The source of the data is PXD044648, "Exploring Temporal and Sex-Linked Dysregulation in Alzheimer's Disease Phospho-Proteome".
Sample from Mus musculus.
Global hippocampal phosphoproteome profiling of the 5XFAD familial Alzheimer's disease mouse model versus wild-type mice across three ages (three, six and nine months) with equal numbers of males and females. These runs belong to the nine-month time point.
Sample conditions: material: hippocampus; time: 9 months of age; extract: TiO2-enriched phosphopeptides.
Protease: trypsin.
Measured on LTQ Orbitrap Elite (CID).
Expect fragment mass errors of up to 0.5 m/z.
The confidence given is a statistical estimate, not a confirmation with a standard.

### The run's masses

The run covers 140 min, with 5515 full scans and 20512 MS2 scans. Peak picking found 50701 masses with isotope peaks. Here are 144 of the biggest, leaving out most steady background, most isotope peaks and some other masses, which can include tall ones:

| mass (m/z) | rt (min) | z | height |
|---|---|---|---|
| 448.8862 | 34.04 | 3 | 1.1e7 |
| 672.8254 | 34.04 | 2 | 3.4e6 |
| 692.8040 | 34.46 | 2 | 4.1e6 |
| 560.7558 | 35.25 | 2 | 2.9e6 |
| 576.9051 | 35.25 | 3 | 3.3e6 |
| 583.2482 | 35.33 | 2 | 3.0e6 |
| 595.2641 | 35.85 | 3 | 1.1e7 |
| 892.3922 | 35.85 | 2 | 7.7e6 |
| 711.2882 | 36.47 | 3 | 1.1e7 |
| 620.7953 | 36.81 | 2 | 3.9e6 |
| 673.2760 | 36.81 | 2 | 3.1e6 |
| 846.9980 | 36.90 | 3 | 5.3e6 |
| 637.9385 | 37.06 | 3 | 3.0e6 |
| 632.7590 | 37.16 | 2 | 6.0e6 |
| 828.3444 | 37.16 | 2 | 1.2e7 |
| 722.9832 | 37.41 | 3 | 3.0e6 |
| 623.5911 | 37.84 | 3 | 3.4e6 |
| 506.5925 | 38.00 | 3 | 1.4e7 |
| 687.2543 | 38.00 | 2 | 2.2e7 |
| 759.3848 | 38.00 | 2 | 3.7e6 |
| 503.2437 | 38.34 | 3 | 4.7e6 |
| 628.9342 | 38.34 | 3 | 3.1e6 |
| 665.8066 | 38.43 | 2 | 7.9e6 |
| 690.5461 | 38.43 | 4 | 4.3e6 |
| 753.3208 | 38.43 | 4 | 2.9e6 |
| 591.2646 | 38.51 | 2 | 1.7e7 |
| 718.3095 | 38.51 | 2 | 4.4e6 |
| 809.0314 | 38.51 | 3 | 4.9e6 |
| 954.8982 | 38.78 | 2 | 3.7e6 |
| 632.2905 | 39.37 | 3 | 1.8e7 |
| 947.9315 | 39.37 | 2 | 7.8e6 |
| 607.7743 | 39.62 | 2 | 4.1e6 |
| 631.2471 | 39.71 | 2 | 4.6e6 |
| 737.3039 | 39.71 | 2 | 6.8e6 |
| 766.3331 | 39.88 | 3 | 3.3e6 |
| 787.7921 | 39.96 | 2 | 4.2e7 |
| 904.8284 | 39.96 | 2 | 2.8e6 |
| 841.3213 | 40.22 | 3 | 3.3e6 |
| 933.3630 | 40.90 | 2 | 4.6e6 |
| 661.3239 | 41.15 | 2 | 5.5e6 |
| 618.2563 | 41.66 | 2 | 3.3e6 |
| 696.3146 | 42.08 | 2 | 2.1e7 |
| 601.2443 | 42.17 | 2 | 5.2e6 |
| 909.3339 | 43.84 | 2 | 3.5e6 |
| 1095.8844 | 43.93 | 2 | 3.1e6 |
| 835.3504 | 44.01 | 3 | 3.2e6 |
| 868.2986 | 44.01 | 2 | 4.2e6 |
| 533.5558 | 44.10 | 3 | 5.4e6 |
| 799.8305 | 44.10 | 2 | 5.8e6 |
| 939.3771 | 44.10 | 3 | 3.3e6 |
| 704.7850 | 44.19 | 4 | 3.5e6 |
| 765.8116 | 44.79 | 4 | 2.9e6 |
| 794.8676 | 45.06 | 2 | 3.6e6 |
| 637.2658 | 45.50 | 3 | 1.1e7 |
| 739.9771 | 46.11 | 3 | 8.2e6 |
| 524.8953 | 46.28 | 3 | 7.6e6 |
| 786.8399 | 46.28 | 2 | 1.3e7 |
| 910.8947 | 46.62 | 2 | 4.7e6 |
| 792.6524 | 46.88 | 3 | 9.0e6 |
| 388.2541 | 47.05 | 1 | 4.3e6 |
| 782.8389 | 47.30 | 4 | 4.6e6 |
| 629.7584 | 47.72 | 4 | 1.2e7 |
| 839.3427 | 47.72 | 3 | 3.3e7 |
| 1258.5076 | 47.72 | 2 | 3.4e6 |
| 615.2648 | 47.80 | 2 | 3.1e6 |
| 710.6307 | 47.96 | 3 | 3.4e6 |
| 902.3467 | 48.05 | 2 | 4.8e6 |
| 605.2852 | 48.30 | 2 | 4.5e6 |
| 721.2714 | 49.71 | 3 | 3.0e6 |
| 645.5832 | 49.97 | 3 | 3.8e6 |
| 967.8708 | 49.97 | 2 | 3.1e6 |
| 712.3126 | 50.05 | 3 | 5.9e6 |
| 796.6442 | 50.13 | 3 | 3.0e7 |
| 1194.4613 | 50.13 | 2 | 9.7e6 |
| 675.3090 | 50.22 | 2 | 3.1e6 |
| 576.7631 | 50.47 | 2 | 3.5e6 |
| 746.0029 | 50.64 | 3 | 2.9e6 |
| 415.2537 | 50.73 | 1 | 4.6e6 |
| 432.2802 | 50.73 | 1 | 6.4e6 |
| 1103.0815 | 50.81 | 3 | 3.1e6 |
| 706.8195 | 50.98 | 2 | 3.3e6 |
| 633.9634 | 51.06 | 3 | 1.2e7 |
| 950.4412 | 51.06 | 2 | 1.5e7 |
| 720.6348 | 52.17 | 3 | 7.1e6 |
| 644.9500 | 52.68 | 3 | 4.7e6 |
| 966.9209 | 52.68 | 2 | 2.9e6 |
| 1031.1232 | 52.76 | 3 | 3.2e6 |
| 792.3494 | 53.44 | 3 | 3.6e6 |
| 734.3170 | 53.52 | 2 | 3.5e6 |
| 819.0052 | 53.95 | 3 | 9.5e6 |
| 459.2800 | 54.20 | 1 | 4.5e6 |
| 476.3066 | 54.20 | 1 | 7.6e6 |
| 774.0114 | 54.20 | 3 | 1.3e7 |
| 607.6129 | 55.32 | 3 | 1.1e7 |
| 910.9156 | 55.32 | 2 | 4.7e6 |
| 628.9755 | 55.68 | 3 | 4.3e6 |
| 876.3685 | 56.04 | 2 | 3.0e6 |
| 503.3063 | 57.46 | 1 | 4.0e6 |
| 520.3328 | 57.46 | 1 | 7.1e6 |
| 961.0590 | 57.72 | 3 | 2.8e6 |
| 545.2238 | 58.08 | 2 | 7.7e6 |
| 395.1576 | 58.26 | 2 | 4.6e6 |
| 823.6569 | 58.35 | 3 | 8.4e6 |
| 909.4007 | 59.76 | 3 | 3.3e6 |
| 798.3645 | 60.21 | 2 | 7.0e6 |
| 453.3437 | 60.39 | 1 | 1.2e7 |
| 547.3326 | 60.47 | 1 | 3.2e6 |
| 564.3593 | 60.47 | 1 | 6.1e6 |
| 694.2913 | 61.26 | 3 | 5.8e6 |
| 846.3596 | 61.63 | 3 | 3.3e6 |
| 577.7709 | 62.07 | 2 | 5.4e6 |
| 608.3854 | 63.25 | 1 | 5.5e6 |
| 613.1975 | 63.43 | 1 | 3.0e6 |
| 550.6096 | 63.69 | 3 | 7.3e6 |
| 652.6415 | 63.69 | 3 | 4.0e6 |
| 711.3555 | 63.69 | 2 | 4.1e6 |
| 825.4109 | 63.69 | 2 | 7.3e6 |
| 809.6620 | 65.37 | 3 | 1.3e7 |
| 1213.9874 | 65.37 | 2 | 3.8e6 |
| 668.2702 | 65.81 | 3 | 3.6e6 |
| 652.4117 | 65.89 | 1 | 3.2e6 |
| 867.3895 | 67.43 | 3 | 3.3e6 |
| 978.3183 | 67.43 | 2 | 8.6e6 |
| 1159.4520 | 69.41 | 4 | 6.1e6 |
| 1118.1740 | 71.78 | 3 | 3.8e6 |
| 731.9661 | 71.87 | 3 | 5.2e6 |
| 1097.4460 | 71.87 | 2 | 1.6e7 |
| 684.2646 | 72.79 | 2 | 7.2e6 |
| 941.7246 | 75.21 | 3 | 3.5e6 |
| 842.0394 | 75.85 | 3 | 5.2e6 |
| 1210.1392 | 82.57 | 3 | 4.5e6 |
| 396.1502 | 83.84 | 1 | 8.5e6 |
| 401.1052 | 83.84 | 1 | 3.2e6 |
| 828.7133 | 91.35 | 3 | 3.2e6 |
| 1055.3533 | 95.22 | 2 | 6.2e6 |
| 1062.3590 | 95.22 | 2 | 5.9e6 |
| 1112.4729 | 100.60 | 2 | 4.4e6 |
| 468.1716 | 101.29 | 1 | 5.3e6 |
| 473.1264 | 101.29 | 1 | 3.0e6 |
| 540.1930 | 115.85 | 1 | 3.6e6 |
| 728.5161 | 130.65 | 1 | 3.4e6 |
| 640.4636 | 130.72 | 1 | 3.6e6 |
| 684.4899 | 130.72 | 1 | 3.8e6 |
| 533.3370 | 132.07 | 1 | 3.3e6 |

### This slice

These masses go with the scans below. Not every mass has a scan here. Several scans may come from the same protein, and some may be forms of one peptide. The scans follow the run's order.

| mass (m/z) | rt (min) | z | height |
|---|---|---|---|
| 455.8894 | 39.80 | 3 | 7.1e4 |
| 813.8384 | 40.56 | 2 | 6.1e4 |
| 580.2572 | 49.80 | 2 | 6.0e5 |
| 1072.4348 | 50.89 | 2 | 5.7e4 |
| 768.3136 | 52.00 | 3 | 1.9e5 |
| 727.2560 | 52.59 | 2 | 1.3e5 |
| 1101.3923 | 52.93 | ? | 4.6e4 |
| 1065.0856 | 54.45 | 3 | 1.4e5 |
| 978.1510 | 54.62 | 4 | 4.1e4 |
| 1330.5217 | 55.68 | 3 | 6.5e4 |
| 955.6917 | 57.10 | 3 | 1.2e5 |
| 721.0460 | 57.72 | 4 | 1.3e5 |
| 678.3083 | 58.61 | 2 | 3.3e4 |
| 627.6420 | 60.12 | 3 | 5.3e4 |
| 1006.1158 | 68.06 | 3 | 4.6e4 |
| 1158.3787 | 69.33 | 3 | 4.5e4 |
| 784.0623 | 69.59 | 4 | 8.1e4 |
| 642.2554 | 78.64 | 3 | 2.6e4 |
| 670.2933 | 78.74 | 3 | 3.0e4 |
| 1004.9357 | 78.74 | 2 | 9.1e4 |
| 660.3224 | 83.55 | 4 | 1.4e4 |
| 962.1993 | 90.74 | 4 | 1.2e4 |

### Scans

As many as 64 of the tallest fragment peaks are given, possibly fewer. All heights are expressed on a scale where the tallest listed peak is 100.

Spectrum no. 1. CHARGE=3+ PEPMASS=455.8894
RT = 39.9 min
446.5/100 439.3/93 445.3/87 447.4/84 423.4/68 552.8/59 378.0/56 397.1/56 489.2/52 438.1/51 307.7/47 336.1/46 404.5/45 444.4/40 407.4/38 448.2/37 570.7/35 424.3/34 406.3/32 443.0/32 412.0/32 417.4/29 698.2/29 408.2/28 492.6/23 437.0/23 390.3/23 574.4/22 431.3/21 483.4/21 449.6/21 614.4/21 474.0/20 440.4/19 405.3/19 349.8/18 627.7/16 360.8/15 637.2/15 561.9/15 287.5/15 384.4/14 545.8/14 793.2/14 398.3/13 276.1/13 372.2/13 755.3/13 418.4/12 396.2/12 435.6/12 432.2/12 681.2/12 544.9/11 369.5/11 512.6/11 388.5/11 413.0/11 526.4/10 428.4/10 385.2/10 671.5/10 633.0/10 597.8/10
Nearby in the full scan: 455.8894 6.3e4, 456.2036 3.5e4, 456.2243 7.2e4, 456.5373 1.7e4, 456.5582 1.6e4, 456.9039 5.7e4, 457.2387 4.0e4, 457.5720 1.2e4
Peak labels: none made
Possible sequences: none found

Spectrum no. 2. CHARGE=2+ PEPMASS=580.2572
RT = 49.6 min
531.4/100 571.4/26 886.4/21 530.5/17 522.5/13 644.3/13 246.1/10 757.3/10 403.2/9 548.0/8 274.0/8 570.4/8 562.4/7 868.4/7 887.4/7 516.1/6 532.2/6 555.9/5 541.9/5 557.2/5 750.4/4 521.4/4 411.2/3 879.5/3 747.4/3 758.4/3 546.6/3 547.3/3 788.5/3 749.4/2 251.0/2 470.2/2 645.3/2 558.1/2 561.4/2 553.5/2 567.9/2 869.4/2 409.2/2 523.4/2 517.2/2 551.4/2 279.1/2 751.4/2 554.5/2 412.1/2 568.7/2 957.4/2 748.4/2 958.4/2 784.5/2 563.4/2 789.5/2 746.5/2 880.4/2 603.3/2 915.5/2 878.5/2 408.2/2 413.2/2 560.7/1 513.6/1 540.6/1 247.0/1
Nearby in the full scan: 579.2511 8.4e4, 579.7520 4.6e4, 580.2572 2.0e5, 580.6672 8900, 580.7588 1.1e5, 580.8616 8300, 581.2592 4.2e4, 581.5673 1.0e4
Peak labels: 470.2 (y4+), 557.2 (y5+), 279.1 (y5++), 644.3 (y6+), 757.3 (y7+), 886.4 (y8+), 274.0 (b2+), 403.2 (b3+), 516.1 (b4+), 747.4 (b7+), 788.5 (y8-H3PO4+), 868.4 (y8-H2O+), 915.5 (b9-H3PO4+), 246.1 (a2+ or y2+), 531.4 (precursor-H3PO4++), 571.4 (precursor-H2O++), 517.2 (b4+ iso1), 558.1 (y5+ iso1), 645.3 (y6+ iso1), 748.4 (b7+ iso1), 758.4 (y7+ iso1), 789.5 (y8-H3PO4+ iso1), 887.4 (y8+ iso1)
Possible sequences:
- C[+57.0215]IELSSGS[+79.9663]VK - 95%
From: Sodium/potassium-transporting ATPase subunit alpha-3 (Atp1a3, Q6PIC6)

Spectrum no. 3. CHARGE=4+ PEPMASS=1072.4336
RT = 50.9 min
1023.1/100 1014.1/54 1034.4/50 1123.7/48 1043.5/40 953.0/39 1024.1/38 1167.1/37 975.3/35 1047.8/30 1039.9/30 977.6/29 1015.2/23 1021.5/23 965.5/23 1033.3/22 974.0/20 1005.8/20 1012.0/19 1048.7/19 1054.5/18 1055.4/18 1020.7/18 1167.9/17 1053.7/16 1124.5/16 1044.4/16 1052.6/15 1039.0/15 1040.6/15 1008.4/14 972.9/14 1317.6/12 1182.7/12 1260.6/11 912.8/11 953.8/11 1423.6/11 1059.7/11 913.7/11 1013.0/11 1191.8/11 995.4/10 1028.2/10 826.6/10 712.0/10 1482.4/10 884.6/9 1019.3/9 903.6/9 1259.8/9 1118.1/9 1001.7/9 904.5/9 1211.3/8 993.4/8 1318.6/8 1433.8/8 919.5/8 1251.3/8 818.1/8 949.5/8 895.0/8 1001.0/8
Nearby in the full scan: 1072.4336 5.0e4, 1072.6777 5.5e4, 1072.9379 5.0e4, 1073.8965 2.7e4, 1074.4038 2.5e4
Peak labels: 953.0 (y16++), 1123.7 (y19++), 1167.1 (y20++), 1317.6 (y23++), 993.4 (b9+), 712.0 (b13++), 884.6 (b16++), 977.6 (b18++), 1191.8 (b22++), 1118.1 (y20-H3PO4++), 949.5 (y25-H2O+++), 818.1 (b15-H2O++), 1182.7 (y21-H3PO4++ or b22-H2O++), 1482.4 (y26++ or y12+), 1047.8 (precursor-H3PO4++++)
Possible sequences:
- HQPGQESTQQSDVTEDGESPEDPS[+79.9663]GTEGQLS[+79.9663]EEEKPEK isolated at M+1 - 40%
- HQPGQESTQQSDVTEDGESPEDPSGT[+79.9663]EGQLS[+79.9663]EEEKPEK isolated at M+1 - 15%
- HQPGQESTQQSDVTEDGESPEDPS[+79.9663]GT[+79.9663]EGQLSEEEKPEK isolated at M+1 - 15%
- HQPGQESTQQSDVTEDGES[+79.9663]PEDPSGTEGQLS[+79.9663]EEEKPEK isolated at M+1 - 5%
From: Seipin (Bscl2, Q9Z2E9), if the peptide is right

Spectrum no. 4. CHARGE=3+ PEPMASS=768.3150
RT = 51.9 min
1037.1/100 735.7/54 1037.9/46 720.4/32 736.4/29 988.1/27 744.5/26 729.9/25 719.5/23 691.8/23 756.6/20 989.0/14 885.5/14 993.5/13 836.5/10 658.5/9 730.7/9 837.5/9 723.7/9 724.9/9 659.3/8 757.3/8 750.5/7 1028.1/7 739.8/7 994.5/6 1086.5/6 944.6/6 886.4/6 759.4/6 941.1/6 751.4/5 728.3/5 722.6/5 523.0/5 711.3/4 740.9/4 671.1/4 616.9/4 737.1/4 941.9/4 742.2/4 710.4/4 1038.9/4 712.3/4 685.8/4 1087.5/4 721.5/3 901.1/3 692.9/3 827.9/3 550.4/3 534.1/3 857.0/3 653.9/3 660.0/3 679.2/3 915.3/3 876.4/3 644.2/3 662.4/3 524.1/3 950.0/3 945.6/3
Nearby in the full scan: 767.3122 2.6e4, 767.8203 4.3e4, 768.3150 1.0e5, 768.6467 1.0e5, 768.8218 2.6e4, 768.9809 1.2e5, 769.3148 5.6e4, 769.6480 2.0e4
Peak labels: 720.4 (y7+), 658.5 (y12++), 885.5 (y16++), 993.5 (y18++), 1037.1 (y19++), 691.8 (y19+++), 534.1 (b5+), 836.5 (y16-H3PO4++), 988.1 (y19-H3PO4++ or b9+), 735.7 (precursor-H3PO4+++), 721.5 (y7+ iso1)
Possible sequences:
- MVSSEGS[+79.9663]TESEHLEGMEAGQK - 55%
- MVSSEGSTES[+79.9663]EHLEGMEAGQK - 30%
- MVSSEGST[+79.9663]ESEHLEGMEAGQK - 15%
From: Liprin-alpha-2 (Ppfia2, Q8BSS9)

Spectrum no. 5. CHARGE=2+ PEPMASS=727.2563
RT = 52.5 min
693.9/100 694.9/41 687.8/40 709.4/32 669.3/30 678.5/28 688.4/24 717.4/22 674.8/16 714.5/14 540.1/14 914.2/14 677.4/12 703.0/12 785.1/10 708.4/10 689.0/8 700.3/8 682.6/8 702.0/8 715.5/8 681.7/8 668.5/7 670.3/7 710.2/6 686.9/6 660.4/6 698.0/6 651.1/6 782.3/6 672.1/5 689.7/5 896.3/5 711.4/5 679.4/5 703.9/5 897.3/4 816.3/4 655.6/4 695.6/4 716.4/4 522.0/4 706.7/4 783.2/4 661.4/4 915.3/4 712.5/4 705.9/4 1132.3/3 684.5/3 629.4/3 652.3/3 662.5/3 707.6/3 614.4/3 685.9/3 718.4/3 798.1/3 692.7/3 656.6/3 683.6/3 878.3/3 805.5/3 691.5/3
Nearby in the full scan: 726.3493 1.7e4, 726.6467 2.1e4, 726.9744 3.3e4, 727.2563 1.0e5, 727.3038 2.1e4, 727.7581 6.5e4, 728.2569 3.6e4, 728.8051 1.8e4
Peak labels: 669.3 (y6+), 782.3 (y7+), 672.1 (b6+), 785.1 (b7+), 914.2 (b8+), 1132.3 (b10+), 651.1 (y6-H2O+), 878.3 (y8-H2O+), 816.3 (b8-H3PO4+), 540.1 (y5+ or b5-H2O+), 678.5 (precursor-H3PO4++), 652.3 (y6-H2O+ iso1), 670.3 (y6+ iso1), 915.3 (b8+ iso1)
Possible sequences:
- DSS[+79.9663]STNLESMDTS - 35%
- DS[+79.9663]SSTNLESMDTS - 25%
- DSSS[+79.9663]TNLESMDTS - 25%
From: Cullin-associated NEDD8-dissociated protein 1 (Cand1, Q6ZQ38)

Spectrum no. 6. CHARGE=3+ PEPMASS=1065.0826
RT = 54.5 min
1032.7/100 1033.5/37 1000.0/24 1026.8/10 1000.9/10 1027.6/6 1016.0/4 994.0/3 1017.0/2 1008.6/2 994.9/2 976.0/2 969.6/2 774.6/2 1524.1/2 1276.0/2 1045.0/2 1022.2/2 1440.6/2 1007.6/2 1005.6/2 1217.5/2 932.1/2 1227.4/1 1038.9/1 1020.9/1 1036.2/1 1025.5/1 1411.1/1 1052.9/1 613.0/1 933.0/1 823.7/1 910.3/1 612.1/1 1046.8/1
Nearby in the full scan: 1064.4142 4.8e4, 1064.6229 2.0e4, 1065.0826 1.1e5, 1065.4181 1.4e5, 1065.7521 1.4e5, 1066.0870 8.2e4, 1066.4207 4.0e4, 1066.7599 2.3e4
Peak labels: 976.0 (y25-H3PO4+++), 1032.7 (precursor-H3PO4+++)
Possible sequences:
- GLMAGGRPEGQYS[+79.9663]EDEDT[+79.9663]DTEEYREAK - 55%
- GLMAGGRPEGQYS[+79.9663]EDEDTDT[+79.9663]EEYREAK - 15%
From: Chaperone Ric-8A (Ric8a, Q3TIR3), if the peptide is right

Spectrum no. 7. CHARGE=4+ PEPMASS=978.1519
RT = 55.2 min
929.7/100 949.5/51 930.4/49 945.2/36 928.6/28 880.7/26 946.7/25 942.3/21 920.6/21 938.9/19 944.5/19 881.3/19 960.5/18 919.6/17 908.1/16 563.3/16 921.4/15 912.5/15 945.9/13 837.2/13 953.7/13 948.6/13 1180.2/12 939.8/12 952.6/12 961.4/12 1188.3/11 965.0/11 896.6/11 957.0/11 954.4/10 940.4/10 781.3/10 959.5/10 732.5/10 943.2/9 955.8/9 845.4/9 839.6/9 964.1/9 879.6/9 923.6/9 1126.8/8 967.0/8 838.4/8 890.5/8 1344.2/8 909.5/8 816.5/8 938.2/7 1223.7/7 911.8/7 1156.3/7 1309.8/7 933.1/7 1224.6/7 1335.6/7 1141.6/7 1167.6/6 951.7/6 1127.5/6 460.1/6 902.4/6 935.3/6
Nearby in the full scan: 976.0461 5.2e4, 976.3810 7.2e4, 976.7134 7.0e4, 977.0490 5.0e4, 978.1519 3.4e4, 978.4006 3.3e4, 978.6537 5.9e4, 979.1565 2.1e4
Peak labels: 460.1 (y4+), 563.3 (y11++), 930.4 (b17++), 1188.3 (b22++), 1223.7 (b23++), 1309.8 (b25++), 940.4 (b9-H2O+), 1141.6 (b11-NH3+), 1344.2 (b26-H3PO4++), 953.7 (precursor-H3PO4++++)
Possible sequences:
- EAQGQEGEEAEEGEEKEEEEGAAATS[+79.9663]PPAEEAASPEK - 75%
- EAQGQEGEEAEEGEEKEEEEGAAATSPPAEEAAS[+79.9663]PEK - 10%
- EAQGQEGEEAEEGEEKEEEEGAAAT[+79.9663]SPPAEEAASPEK - 5%
From: Neurofilament heavy polypeptide (Nefh, P19246)

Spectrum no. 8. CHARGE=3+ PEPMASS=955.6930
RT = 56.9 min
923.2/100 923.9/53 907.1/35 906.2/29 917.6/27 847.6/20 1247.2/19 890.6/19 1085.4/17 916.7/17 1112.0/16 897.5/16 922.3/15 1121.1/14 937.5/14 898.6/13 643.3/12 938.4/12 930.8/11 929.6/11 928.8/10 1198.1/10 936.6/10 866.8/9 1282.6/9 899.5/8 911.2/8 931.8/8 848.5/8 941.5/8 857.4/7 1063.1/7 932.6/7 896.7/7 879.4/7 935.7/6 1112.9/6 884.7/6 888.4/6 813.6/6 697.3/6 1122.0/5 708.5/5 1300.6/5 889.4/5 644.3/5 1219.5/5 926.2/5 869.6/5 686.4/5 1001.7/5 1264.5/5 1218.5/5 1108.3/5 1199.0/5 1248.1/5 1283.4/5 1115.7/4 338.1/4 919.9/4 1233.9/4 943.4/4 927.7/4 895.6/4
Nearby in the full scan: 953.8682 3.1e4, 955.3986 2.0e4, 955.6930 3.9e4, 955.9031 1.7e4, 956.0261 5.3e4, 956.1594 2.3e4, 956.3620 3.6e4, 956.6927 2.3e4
Peak labels: 338.1 (y2+), 697.3 (y5+), 1108.3 (y8+), 906.2 (y13++), 1112.0 (y17++), 1218.5 (y19++), 1247.2 (y20++), 1282.6 (y21++), 643.3 (b7+), 869.6 (b9+), 879.4 (b16++), 1264.5 (b22++), 1219.5 (y9-H2O+), 857.4 (y13-H3PO4++), 1198.1 (y20-H3PO4++), 708.5 (b14-H3PO4++), 923.2 (precursor-H3PO4+++), 644.3 (b7+ iso1)
Possible sequences:
- GLMAGGRPEGQYS[+79.9663]EDEDT[+79.9663]DTEEYR - 55%
- GLMAGGRPEGQYS[+79.9663]EDEDTDT[+79.9663]EEYR - 35%
From: Chaperone Ric-8A (Ric8a, Q3TIR3)

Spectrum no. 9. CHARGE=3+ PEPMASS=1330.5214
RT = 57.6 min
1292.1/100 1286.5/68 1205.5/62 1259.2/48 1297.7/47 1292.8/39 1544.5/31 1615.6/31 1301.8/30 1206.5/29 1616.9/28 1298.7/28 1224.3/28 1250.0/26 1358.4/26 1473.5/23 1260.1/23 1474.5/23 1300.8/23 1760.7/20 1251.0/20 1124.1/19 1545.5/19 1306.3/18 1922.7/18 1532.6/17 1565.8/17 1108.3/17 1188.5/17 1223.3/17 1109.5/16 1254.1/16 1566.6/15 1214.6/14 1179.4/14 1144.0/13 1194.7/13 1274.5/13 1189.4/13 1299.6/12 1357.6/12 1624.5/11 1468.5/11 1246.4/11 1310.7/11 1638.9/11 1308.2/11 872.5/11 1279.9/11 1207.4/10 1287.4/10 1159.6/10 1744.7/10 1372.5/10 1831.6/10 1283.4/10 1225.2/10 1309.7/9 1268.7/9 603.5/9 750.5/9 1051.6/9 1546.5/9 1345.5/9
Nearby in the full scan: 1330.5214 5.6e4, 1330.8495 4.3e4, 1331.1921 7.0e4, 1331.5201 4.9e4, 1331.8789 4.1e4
Peak labels: 1108.3 (y10+), 1205.5 (y11+), 603.5 (y11++), 1372.5 (y12+), 1544.5 (y14+), 1615.6 (y15+), 872.5 (y17++), 1194.7 (y22++), 1159.6 (y32+++), 1124.1 (b20++), 1223.3 (b23++), 1309.7 (b25++), 1214.6 (b23-H2O++), 1179.4 (b22-NH3++ or b22-H2O++), 1250.0 (b24-H2O++ or y23-H2O++), 1259.2 (y23++ or b24++), 1274.5 (y12-H3PO4+ or y24-H3PO4++), 1473.5 (y13+ or b14+), 1297.7 (precursor-H3PO4+++), 1206.5 (y11+ iso1), 1545.5 (y14+ iso1)
Possible sequences:
- EAQGQEGEEAEEGEEKEEEEGAAATS[+79.9663]PPAEEAAS[+79.9663]PEK - 90%
From: Neurofilament heavy polypeptide (Nefh, P19246)

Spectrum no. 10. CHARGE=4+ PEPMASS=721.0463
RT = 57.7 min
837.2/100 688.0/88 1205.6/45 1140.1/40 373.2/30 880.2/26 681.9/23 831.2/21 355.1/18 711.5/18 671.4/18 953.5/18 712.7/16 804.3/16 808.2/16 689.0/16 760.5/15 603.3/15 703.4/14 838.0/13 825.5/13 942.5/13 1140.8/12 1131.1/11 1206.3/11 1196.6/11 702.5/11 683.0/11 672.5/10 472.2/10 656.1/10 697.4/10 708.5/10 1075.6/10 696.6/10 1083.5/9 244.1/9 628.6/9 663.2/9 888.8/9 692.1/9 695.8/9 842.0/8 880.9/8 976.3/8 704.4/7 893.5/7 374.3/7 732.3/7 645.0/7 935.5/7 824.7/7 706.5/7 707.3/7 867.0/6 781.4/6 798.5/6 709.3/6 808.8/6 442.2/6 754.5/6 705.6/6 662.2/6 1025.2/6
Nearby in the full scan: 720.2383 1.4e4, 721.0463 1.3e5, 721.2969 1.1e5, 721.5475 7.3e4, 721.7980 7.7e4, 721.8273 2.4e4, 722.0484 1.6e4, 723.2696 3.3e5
Peak labels: 244.1 (y2+), 373.2 (y3+), 472.2 (y4+), 603.3 (y5+), 976.3 (y8+), 688.0 (y17+++), 711.5 (y18+++), 781.4 (y20+++), 842.0 (y21+++), 702.5 (b12++), 888.8 (b15++), 953.5 (b16++), 1075.6 (b18++), 1140.1 (b19++), 1205.6 (b20++), 355.1 (y3-H2O+), 442.2 (b4-H3PO4+), 1131.1 (b19-H2O++), 1196.6 (b20-H2O++), 1206.3 (b21-H3PO4++), 804.3 (y13++ or b7-NH3+), 696.6 (precursor-H3PO4++++), 374.3 (y3+ iso1)
Possible sequences:
- ETQT[+79.9663]PLATHQSEEDEEDEEMVEPK - 65%
- ET[+79.9663]QTPLATHQSEEDEEDEEMVEPK - 15%
- ETQTPLATHQS[+79.9663]EEDEEDEEMVEPK - 15%
From: Cytoplasmic dynein 1 intermediate chain 1 (Dync1i1, O88485)

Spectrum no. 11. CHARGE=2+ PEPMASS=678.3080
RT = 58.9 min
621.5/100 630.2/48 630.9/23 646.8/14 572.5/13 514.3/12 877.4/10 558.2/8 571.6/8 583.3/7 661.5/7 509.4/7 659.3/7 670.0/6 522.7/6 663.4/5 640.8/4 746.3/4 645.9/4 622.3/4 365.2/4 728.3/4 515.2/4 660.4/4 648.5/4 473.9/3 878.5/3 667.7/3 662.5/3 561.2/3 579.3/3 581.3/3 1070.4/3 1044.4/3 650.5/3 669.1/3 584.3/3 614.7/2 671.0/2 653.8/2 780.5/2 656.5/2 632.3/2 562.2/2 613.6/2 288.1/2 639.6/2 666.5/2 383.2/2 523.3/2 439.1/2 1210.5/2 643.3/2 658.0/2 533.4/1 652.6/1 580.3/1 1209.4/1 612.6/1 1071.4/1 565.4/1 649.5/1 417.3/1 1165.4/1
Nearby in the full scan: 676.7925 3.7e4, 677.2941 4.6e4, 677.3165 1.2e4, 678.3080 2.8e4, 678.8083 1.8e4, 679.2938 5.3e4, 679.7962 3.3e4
Peak labels: 1070.4 (y10+), 571.6 (y11++), 514.3 (y5-NH3+), 515.2 (y5-NH3+ iso1), 1071.4 (y10+ iso1)
Possible sequences:
- DVAGDAS[+79.9663]ESALLK - 60%
- DVAGDASES[+79.9663]ALLK - 15%
From: Sodium/potassium-transporting ATPase subunit alpha-3 (Atp1a3, Q6PIC6), if the peptide is right

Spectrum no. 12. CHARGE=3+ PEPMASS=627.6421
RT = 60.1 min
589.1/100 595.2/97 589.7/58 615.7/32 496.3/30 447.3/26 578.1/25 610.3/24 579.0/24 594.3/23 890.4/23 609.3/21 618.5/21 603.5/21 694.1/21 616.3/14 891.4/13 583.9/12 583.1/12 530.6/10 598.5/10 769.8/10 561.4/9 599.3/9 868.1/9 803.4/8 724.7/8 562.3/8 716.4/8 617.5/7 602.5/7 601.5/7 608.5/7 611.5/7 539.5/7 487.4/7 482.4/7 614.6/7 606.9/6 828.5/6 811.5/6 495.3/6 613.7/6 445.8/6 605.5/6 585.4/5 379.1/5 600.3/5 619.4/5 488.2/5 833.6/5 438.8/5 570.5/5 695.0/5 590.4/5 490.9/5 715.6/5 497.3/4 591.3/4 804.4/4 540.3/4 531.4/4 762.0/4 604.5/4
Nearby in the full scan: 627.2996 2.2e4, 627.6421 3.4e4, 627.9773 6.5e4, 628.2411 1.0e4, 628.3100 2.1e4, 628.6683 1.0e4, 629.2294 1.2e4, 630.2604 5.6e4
Peak labels: 716.4 (y6+), 803.4 (y7+), 890.4 (y8+), 445.8 (y8++), 495.3 (y9++), 615.7 (y12++), 496.3 (b9++), 583.1 (b11++), 868.1 (b16++), 490.9 (b10-H3PO4++), 595.2 (precursor-H3PO4+++), 804.4 (y7+ iso1), 891.4 (y8+ iso1)
Possible sequences:
- RQAQS[+79.9663]PSGVSSEVEVLK - 90%
- RQAQSPS[+79.9663]GVSSEVEVLK - 10%
From: Liprin-alpha-2 (Ppfia2, Q8BSS9)

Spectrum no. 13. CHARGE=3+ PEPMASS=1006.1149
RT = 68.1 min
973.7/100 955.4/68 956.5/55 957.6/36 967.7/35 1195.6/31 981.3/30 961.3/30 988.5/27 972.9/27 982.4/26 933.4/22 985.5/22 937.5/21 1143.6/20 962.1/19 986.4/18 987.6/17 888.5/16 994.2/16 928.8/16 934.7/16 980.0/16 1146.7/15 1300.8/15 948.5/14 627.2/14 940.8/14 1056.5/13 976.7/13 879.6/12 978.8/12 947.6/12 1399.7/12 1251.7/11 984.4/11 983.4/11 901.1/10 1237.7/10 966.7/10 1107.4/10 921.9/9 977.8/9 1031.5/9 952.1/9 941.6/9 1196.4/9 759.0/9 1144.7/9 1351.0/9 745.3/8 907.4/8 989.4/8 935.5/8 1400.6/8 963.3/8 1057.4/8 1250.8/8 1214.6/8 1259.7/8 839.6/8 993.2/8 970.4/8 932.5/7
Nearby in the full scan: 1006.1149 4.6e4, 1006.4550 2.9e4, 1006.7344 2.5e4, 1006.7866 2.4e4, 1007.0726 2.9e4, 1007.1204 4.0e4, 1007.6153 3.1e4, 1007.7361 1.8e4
Peak labels: 745.3 (y6+), 955.4 (y8+), 1056.5 (y9+), 1143.6 (y10+), 1214.6 (y11+), 1195.6 (y21++), 1399.7 (y25++), 627.2 (b6+), 1031.5 (b19++), 888.5 (b17-H3PO4++), 759.0 (b14-H3PO4++ or y20-H2O+++), 937.5 (b17++ or y8-H2O+), 981.3 (b18++ or b9+), 1146.7 (y21-H3PO4++ or y20++), 1251.7 (b24-H3PO4++ or y23-H3PO4++), 1300.8 (y23++ or b24++), 973.7 (precursor-H3PO4+++), 1057.4 (y9+ iso1), 1144.7 (y10+ iso1)
Possible sequences:
- M[+15.9949]APTPIPTRS[+79.9663]PSDS[+79.9663]STASTPIAEQIER - 25%
- M[+15.9949]APTPIPTRS[+79.9663]PS[+79.9663]DSSTASTPIAEQIER - 20%
- M[+15.9949]APTPIPTRS[+79.9663]PSDSS[+79.9663]TASTPIAEQIER - 15%
- M[+15.9949]APTPIPT[+79.9663]RS[+79.9663]PSDSSTASTPIAEQIER - 10%
From: Drebrin (Dbn1, Q9QXS6), if the peptide is right

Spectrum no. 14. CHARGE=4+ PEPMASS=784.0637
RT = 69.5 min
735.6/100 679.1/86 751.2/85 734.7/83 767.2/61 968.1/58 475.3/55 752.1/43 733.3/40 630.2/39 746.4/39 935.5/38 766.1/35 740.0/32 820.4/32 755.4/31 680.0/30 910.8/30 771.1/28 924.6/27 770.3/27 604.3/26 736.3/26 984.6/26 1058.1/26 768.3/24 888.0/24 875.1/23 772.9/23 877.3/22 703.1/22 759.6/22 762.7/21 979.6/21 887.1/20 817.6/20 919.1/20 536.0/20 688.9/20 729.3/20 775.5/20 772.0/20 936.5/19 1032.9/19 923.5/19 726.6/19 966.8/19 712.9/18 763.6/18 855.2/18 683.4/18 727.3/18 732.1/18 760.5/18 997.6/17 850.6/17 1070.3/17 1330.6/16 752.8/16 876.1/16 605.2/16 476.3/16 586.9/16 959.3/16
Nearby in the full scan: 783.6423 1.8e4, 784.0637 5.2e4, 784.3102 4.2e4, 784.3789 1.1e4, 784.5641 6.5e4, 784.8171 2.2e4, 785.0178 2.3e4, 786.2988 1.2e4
Peak labels: 475.3 (y4+), 604.3 (y5+), 733.3 (y6+), 820.4 (y7+), 712.9 (y12++), 1032.9 (y17++), 923.5 (b9+), 855.2 (b15++), 984.6 (b17++), 1058.1 (b18++), 935.5 (b17-H3PO4++), 476.3 (y4+ iso1)
Possible sequences:
- EGTQASEGYFS[+79.9663]QSQEEEFAQSEEPC[+57.0215]AK - 50%
- EGTQASEGYFSQS[+79.9663]QEEEFAQSEEPC[+57.0215]AK - 25%
From: Drebrin (Dbn1, Q9QXS6), if the peptide is right

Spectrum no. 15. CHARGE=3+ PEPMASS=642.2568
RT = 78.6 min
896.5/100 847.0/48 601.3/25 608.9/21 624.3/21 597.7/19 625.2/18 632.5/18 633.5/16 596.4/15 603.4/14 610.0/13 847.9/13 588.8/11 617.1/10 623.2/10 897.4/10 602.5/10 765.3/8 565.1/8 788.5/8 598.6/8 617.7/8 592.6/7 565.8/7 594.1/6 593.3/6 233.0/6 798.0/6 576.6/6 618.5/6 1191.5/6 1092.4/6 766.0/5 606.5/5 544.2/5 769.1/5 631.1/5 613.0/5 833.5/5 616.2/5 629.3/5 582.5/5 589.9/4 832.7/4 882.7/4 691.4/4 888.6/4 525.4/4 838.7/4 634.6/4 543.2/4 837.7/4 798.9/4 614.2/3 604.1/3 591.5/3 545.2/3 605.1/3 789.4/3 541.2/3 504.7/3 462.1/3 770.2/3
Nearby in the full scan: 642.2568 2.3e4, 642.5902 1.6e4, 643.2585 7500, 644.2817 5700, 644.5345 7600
Peak labels: 233.0 (y2+), 624.3 (y5+), 601.3 (b5+), 765.3 (b13++), 847.0 (b14++), 896.5 (b15++), 798.0 (b14-H3PO4++)
Possible sequences:
- ILDQMPAT[+79.9663]PSS[+79.9663]PMYVD - 65%
- ILDQMPAT[+79.9663]PS[+79.9663]SPMYVD - 15%
- ILDQMPATPS[+79.9663]S[+79.9663]PMYVD - 5%
From: Dual specificity mitogen-activated protein kinase kinase 4 (Map2k4, P47809)

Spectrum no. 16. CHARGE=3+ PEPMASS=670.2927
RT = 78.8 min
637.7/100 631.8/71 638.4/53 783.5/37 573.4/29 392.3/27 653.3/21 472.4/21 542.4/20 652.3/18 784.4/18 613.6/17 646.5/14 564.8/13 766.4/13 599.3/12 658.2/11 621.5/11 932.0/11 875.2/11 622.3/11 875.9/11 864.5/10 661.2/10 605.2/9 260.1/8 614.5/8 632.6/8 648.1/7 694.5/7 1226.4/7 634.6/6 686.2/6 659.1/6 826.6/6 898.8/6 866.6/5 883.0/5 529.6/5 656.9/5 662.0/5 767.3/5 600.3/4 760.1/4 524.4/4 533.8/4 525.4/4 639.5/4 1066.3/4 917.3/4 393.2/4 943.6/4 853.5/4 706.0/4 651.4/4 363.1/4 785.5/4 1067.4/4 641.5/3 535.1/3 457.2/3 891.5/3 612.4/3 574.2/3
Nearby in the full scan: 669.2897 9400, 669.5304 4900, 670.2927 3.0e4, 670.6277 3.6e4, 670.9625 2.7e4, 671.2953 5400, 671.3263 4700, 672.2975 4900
Peak labels: 260.1 (y2+), 599.3 (y5+), 783.5 (y7+), 392.3 (y7++), 943.6 (y8+), 472.4 (y8++), 573.4 (y10++), 694.5 (y12++), 760.1 (y13++), 533.8 (b9++), 1226.4 (b10+), 932.0 (b16++), 524.4 (b5-H3PO4+), 766.4 (b7-H3PO4+), 853.5 (b8-H3PO4+), 653.3 (b11-H2O++), 656.9 (b12-H3PO4++), 826.6 (b15-H3PO4++), 883.0 (b16-H3PO4++), 613.6 (b11-H3PO4++ or b10++), 637.7 (precursor-H3PO4+++), 600.3 (y5+ iso1), 767.3 (b7-H3PO4+ iso1), 784.4 (y7+ iso1)
Possible sequences:
- S[+79.9663]PPEMLESDC[+57.0215]PSPLELK - 98%
From: Dual specificity calcium/calmodulin-dependent 3',5'-cyclic nucleotide phosphodiesterase 1B (Pde1b, Q01065)

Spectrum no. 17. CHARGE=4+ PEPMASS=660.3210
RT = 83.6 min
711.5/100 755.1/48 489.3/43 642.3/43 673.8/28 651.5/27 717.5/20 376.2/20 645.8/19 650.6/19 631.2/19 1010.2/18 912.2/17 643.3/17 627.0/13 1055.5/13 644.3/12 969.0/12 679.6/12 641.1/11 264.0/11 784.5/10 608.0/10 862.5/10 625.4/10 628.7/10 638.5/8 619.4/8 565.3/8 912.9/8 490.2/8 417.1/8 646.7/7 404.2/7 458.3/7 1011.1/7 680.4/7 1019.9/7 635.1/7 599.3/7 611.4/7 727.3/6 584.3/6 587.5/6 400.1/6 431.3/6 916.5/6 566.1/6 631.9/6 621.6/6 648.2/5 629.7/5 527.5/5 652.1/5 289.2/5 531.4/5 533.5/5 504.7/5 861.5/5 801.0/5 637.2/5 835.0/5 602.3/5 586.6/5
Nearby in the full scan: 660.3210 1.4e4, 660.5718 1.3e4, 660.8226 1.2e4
Peak labels: 289.2 (y2+), 376.2 (y3+), 489.3 (y4+), 602.3 (y5+), 527.5 (b5+), 912.2 (b16++), 717.5 (b19+++), 755.1 (b20+++), 1010.2 (b18-H2O++), 711.5 (b19-H2O+++), 862.5 (b15++ or b8+), 490.2 (y4+ iso1)
Possible sequences:
- APTTRGT[+79.9663]PQT[+79.9663]PKDDPVLTLLSNR - 65%
- APT[+79.9663]TRGT[+79.9663]PQTPKDDPVLTLLSNR - 10%
- APTT[+79.9663]RGT[+79.9663]PQTPKDDPVLTLLSNR - 10%
- APT[+79.9663]TRGTPQT[+79.9663]PKDDPVLTLLSNR - 5%
From: Metal transporter CNNM1 (Cnnm1, Q0GA42)

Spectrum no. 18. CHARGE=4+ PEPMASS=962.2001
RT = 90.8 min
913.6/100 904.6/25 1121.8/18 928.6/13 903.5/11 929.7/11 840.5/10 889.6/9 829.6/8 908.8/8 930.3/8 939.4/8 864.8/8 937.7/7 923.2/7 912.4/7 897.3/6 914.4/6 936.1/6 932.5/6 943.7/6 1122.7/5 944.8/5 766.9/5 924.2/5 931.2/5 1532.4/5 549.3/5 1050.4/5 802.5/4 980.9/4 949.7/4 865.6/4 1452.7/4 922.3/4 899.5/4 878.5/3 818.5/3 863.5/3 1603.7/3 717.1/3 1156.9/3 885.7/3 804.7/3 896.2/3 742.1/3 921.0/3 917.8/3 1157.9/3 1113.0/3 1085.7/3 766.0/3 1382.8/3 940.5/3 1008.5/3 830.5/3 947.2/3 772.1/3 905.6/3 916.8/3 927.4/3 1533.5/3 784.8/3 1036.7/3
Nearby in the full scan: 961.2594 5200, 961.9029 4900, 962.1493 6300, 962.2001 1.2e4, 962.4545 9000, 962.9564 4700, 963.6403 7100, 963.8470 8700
Peak labels: 549.3 (y4+), 829.6 (y16++), 908.8 (y18++), 1121.8 (y22++), 1603.7 (b16+), 930.3 (b9-H2O+), 931.2 (b9-H2O+ iso1)
Possible sequences:
- LAS[+79.9663]PS[+79.9663]GSTSSGLEVVAPEVTSAPVSGPGILDDSATIC[+57.0215]R isolated at M+1 - 15%
- LAS[+79.9663]PSGS[+79.9663]TSSGLEVVAPEVTSAPVSGPGILDDSATIC[+57.0215]R isolated at M+1 - 10%
- LAS[+79.9663]PSGSTS[+79.9663]SGLEVVAPEVTSAPVSGPGILDDSATIC[+57.0215]R isolated at M+1 - 5%
- LAS[+79.9663]PSGSTSS[+79.9663]GLEVVAPEVTSAPVSGPGILDDSATIC[+57.0215]R isolated at M+1 - 5%
From: Transcription intermediary factor 1-beta (Trim28, Q62318), if the peptide is right

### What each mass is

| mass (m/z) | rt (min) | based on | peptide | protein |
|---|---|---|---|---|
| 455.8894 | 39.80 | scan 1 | unlabelled | - |
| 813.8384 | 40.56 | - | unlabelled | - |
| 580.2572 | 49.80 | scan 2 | C[+57.0215]IELSSGS[+79.9663]VK | Atp1a3 |
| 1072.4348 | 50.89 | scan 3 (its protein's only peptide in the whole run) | HQPGQESTQQSDVTEDGESPEDPS[+79.9663]GTEGQLS[+79.9663]EEEKPEK isolated at M+1 (only a guess) | Bscl2, if the peptide is right (rests on one peptide) |
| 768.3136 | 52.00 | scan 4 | MVSSEGS[+79.9663]TESEHLEGMEAGQK (site uncertain) | Ppfia2 |
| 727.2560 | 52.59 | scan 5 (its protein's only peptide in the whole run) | DSS[+79.9663]STNLESMDTS (site uncertain) | Cand1 (rests on one peptide) |
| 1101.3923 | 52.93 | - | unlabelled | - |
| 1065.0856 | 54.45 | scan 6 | GLMAGGRPEGQYS[+79.9663]EDEDT[+79.9663]DTEEYREAK (uncertain) | Ric8a, if the peptide is right |
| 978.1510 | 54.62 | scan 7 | EAQGQEGEEAEEGEEKEEEEGAAATS[+79.9663]PPAEEAASPEK (site uncertain) | Nefh |
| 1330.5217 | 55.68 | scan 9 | EAQGQEGEEAEEGEEKEEEEGAAATS[+79.9663]PPAEEAAS[+79.9663]PEK | Nefh |
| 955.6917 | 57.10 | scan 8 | GLMAGGRPEGQYS[+79.9663]EDEDT[+79.9663]DTEEYR (site uncertain) | Ric8a |
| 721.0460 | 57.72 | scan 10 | ETQT[+79.9663]PLATHQSEEDEEDEEMVEPK (site uncertain) | Dync1i1 |
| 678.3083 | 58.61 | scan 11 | DVAGDAS[+79.9663]ESALLK (uncertain) | Atp1a3, if the peptide is right |
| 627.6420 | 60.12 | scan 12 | RQAQS[+79.9663]PSGVSSEVEVLK (site uncertain) | Ppfia2 |
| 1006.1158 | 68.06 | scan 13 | M[+15.9949]APTPIPTRS[+79.9663]PSDS[+79.9663]STASTPIAEQIER (only a guess) | Dbn1, if the peptide is right |
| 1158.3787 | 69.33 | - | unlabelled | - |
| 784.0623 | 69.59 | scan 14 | EGTQASEGYFS[+79.9663]QSQEEEFAQSEEPC[+57.0215]AK (uncertain) | Dbn1, if the peptide is right |
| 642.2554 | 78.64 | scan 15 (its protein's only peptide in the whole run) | ILDQMPAT[+79.9663]PSS[+79.9663]PMYVD (site uncertain) | Map2k4 (rests on one peptide) |
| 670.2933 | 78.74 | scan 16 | S[+79.9663]PPEMLESDC[+57.0215]PSPLELK | Pde1b |
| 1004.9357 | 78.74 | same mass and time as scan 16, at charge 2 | S[+79.9663]PPEMLESDC[+57.0215]PSPLELK | Pde1b |
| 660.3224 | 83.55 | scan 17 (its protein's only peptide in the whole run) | APTTRGT[+79.9663]PQT[+79.9663]PKDDPVLTLLSNR (site uncertain) | Cnnm1 (rests on one peptide) |
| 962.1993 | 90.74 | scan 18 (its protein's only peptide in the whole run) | LAS[+79.9663]PS[+79.9663]GSTSSGLEVVAPEVTSAPVSGPGILDDSATIC[+57.0215]R isolated at M+1 (only a guess) | Trim28, if the peptide is right (rests on one peptide) |

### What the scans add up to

- Scans 4 and 12: 2 peptides of Liprin-alpha-2 (Ppfia2, Q8BSS9). These scans cover residues 159-175 and 230-250 of its 1257 residues.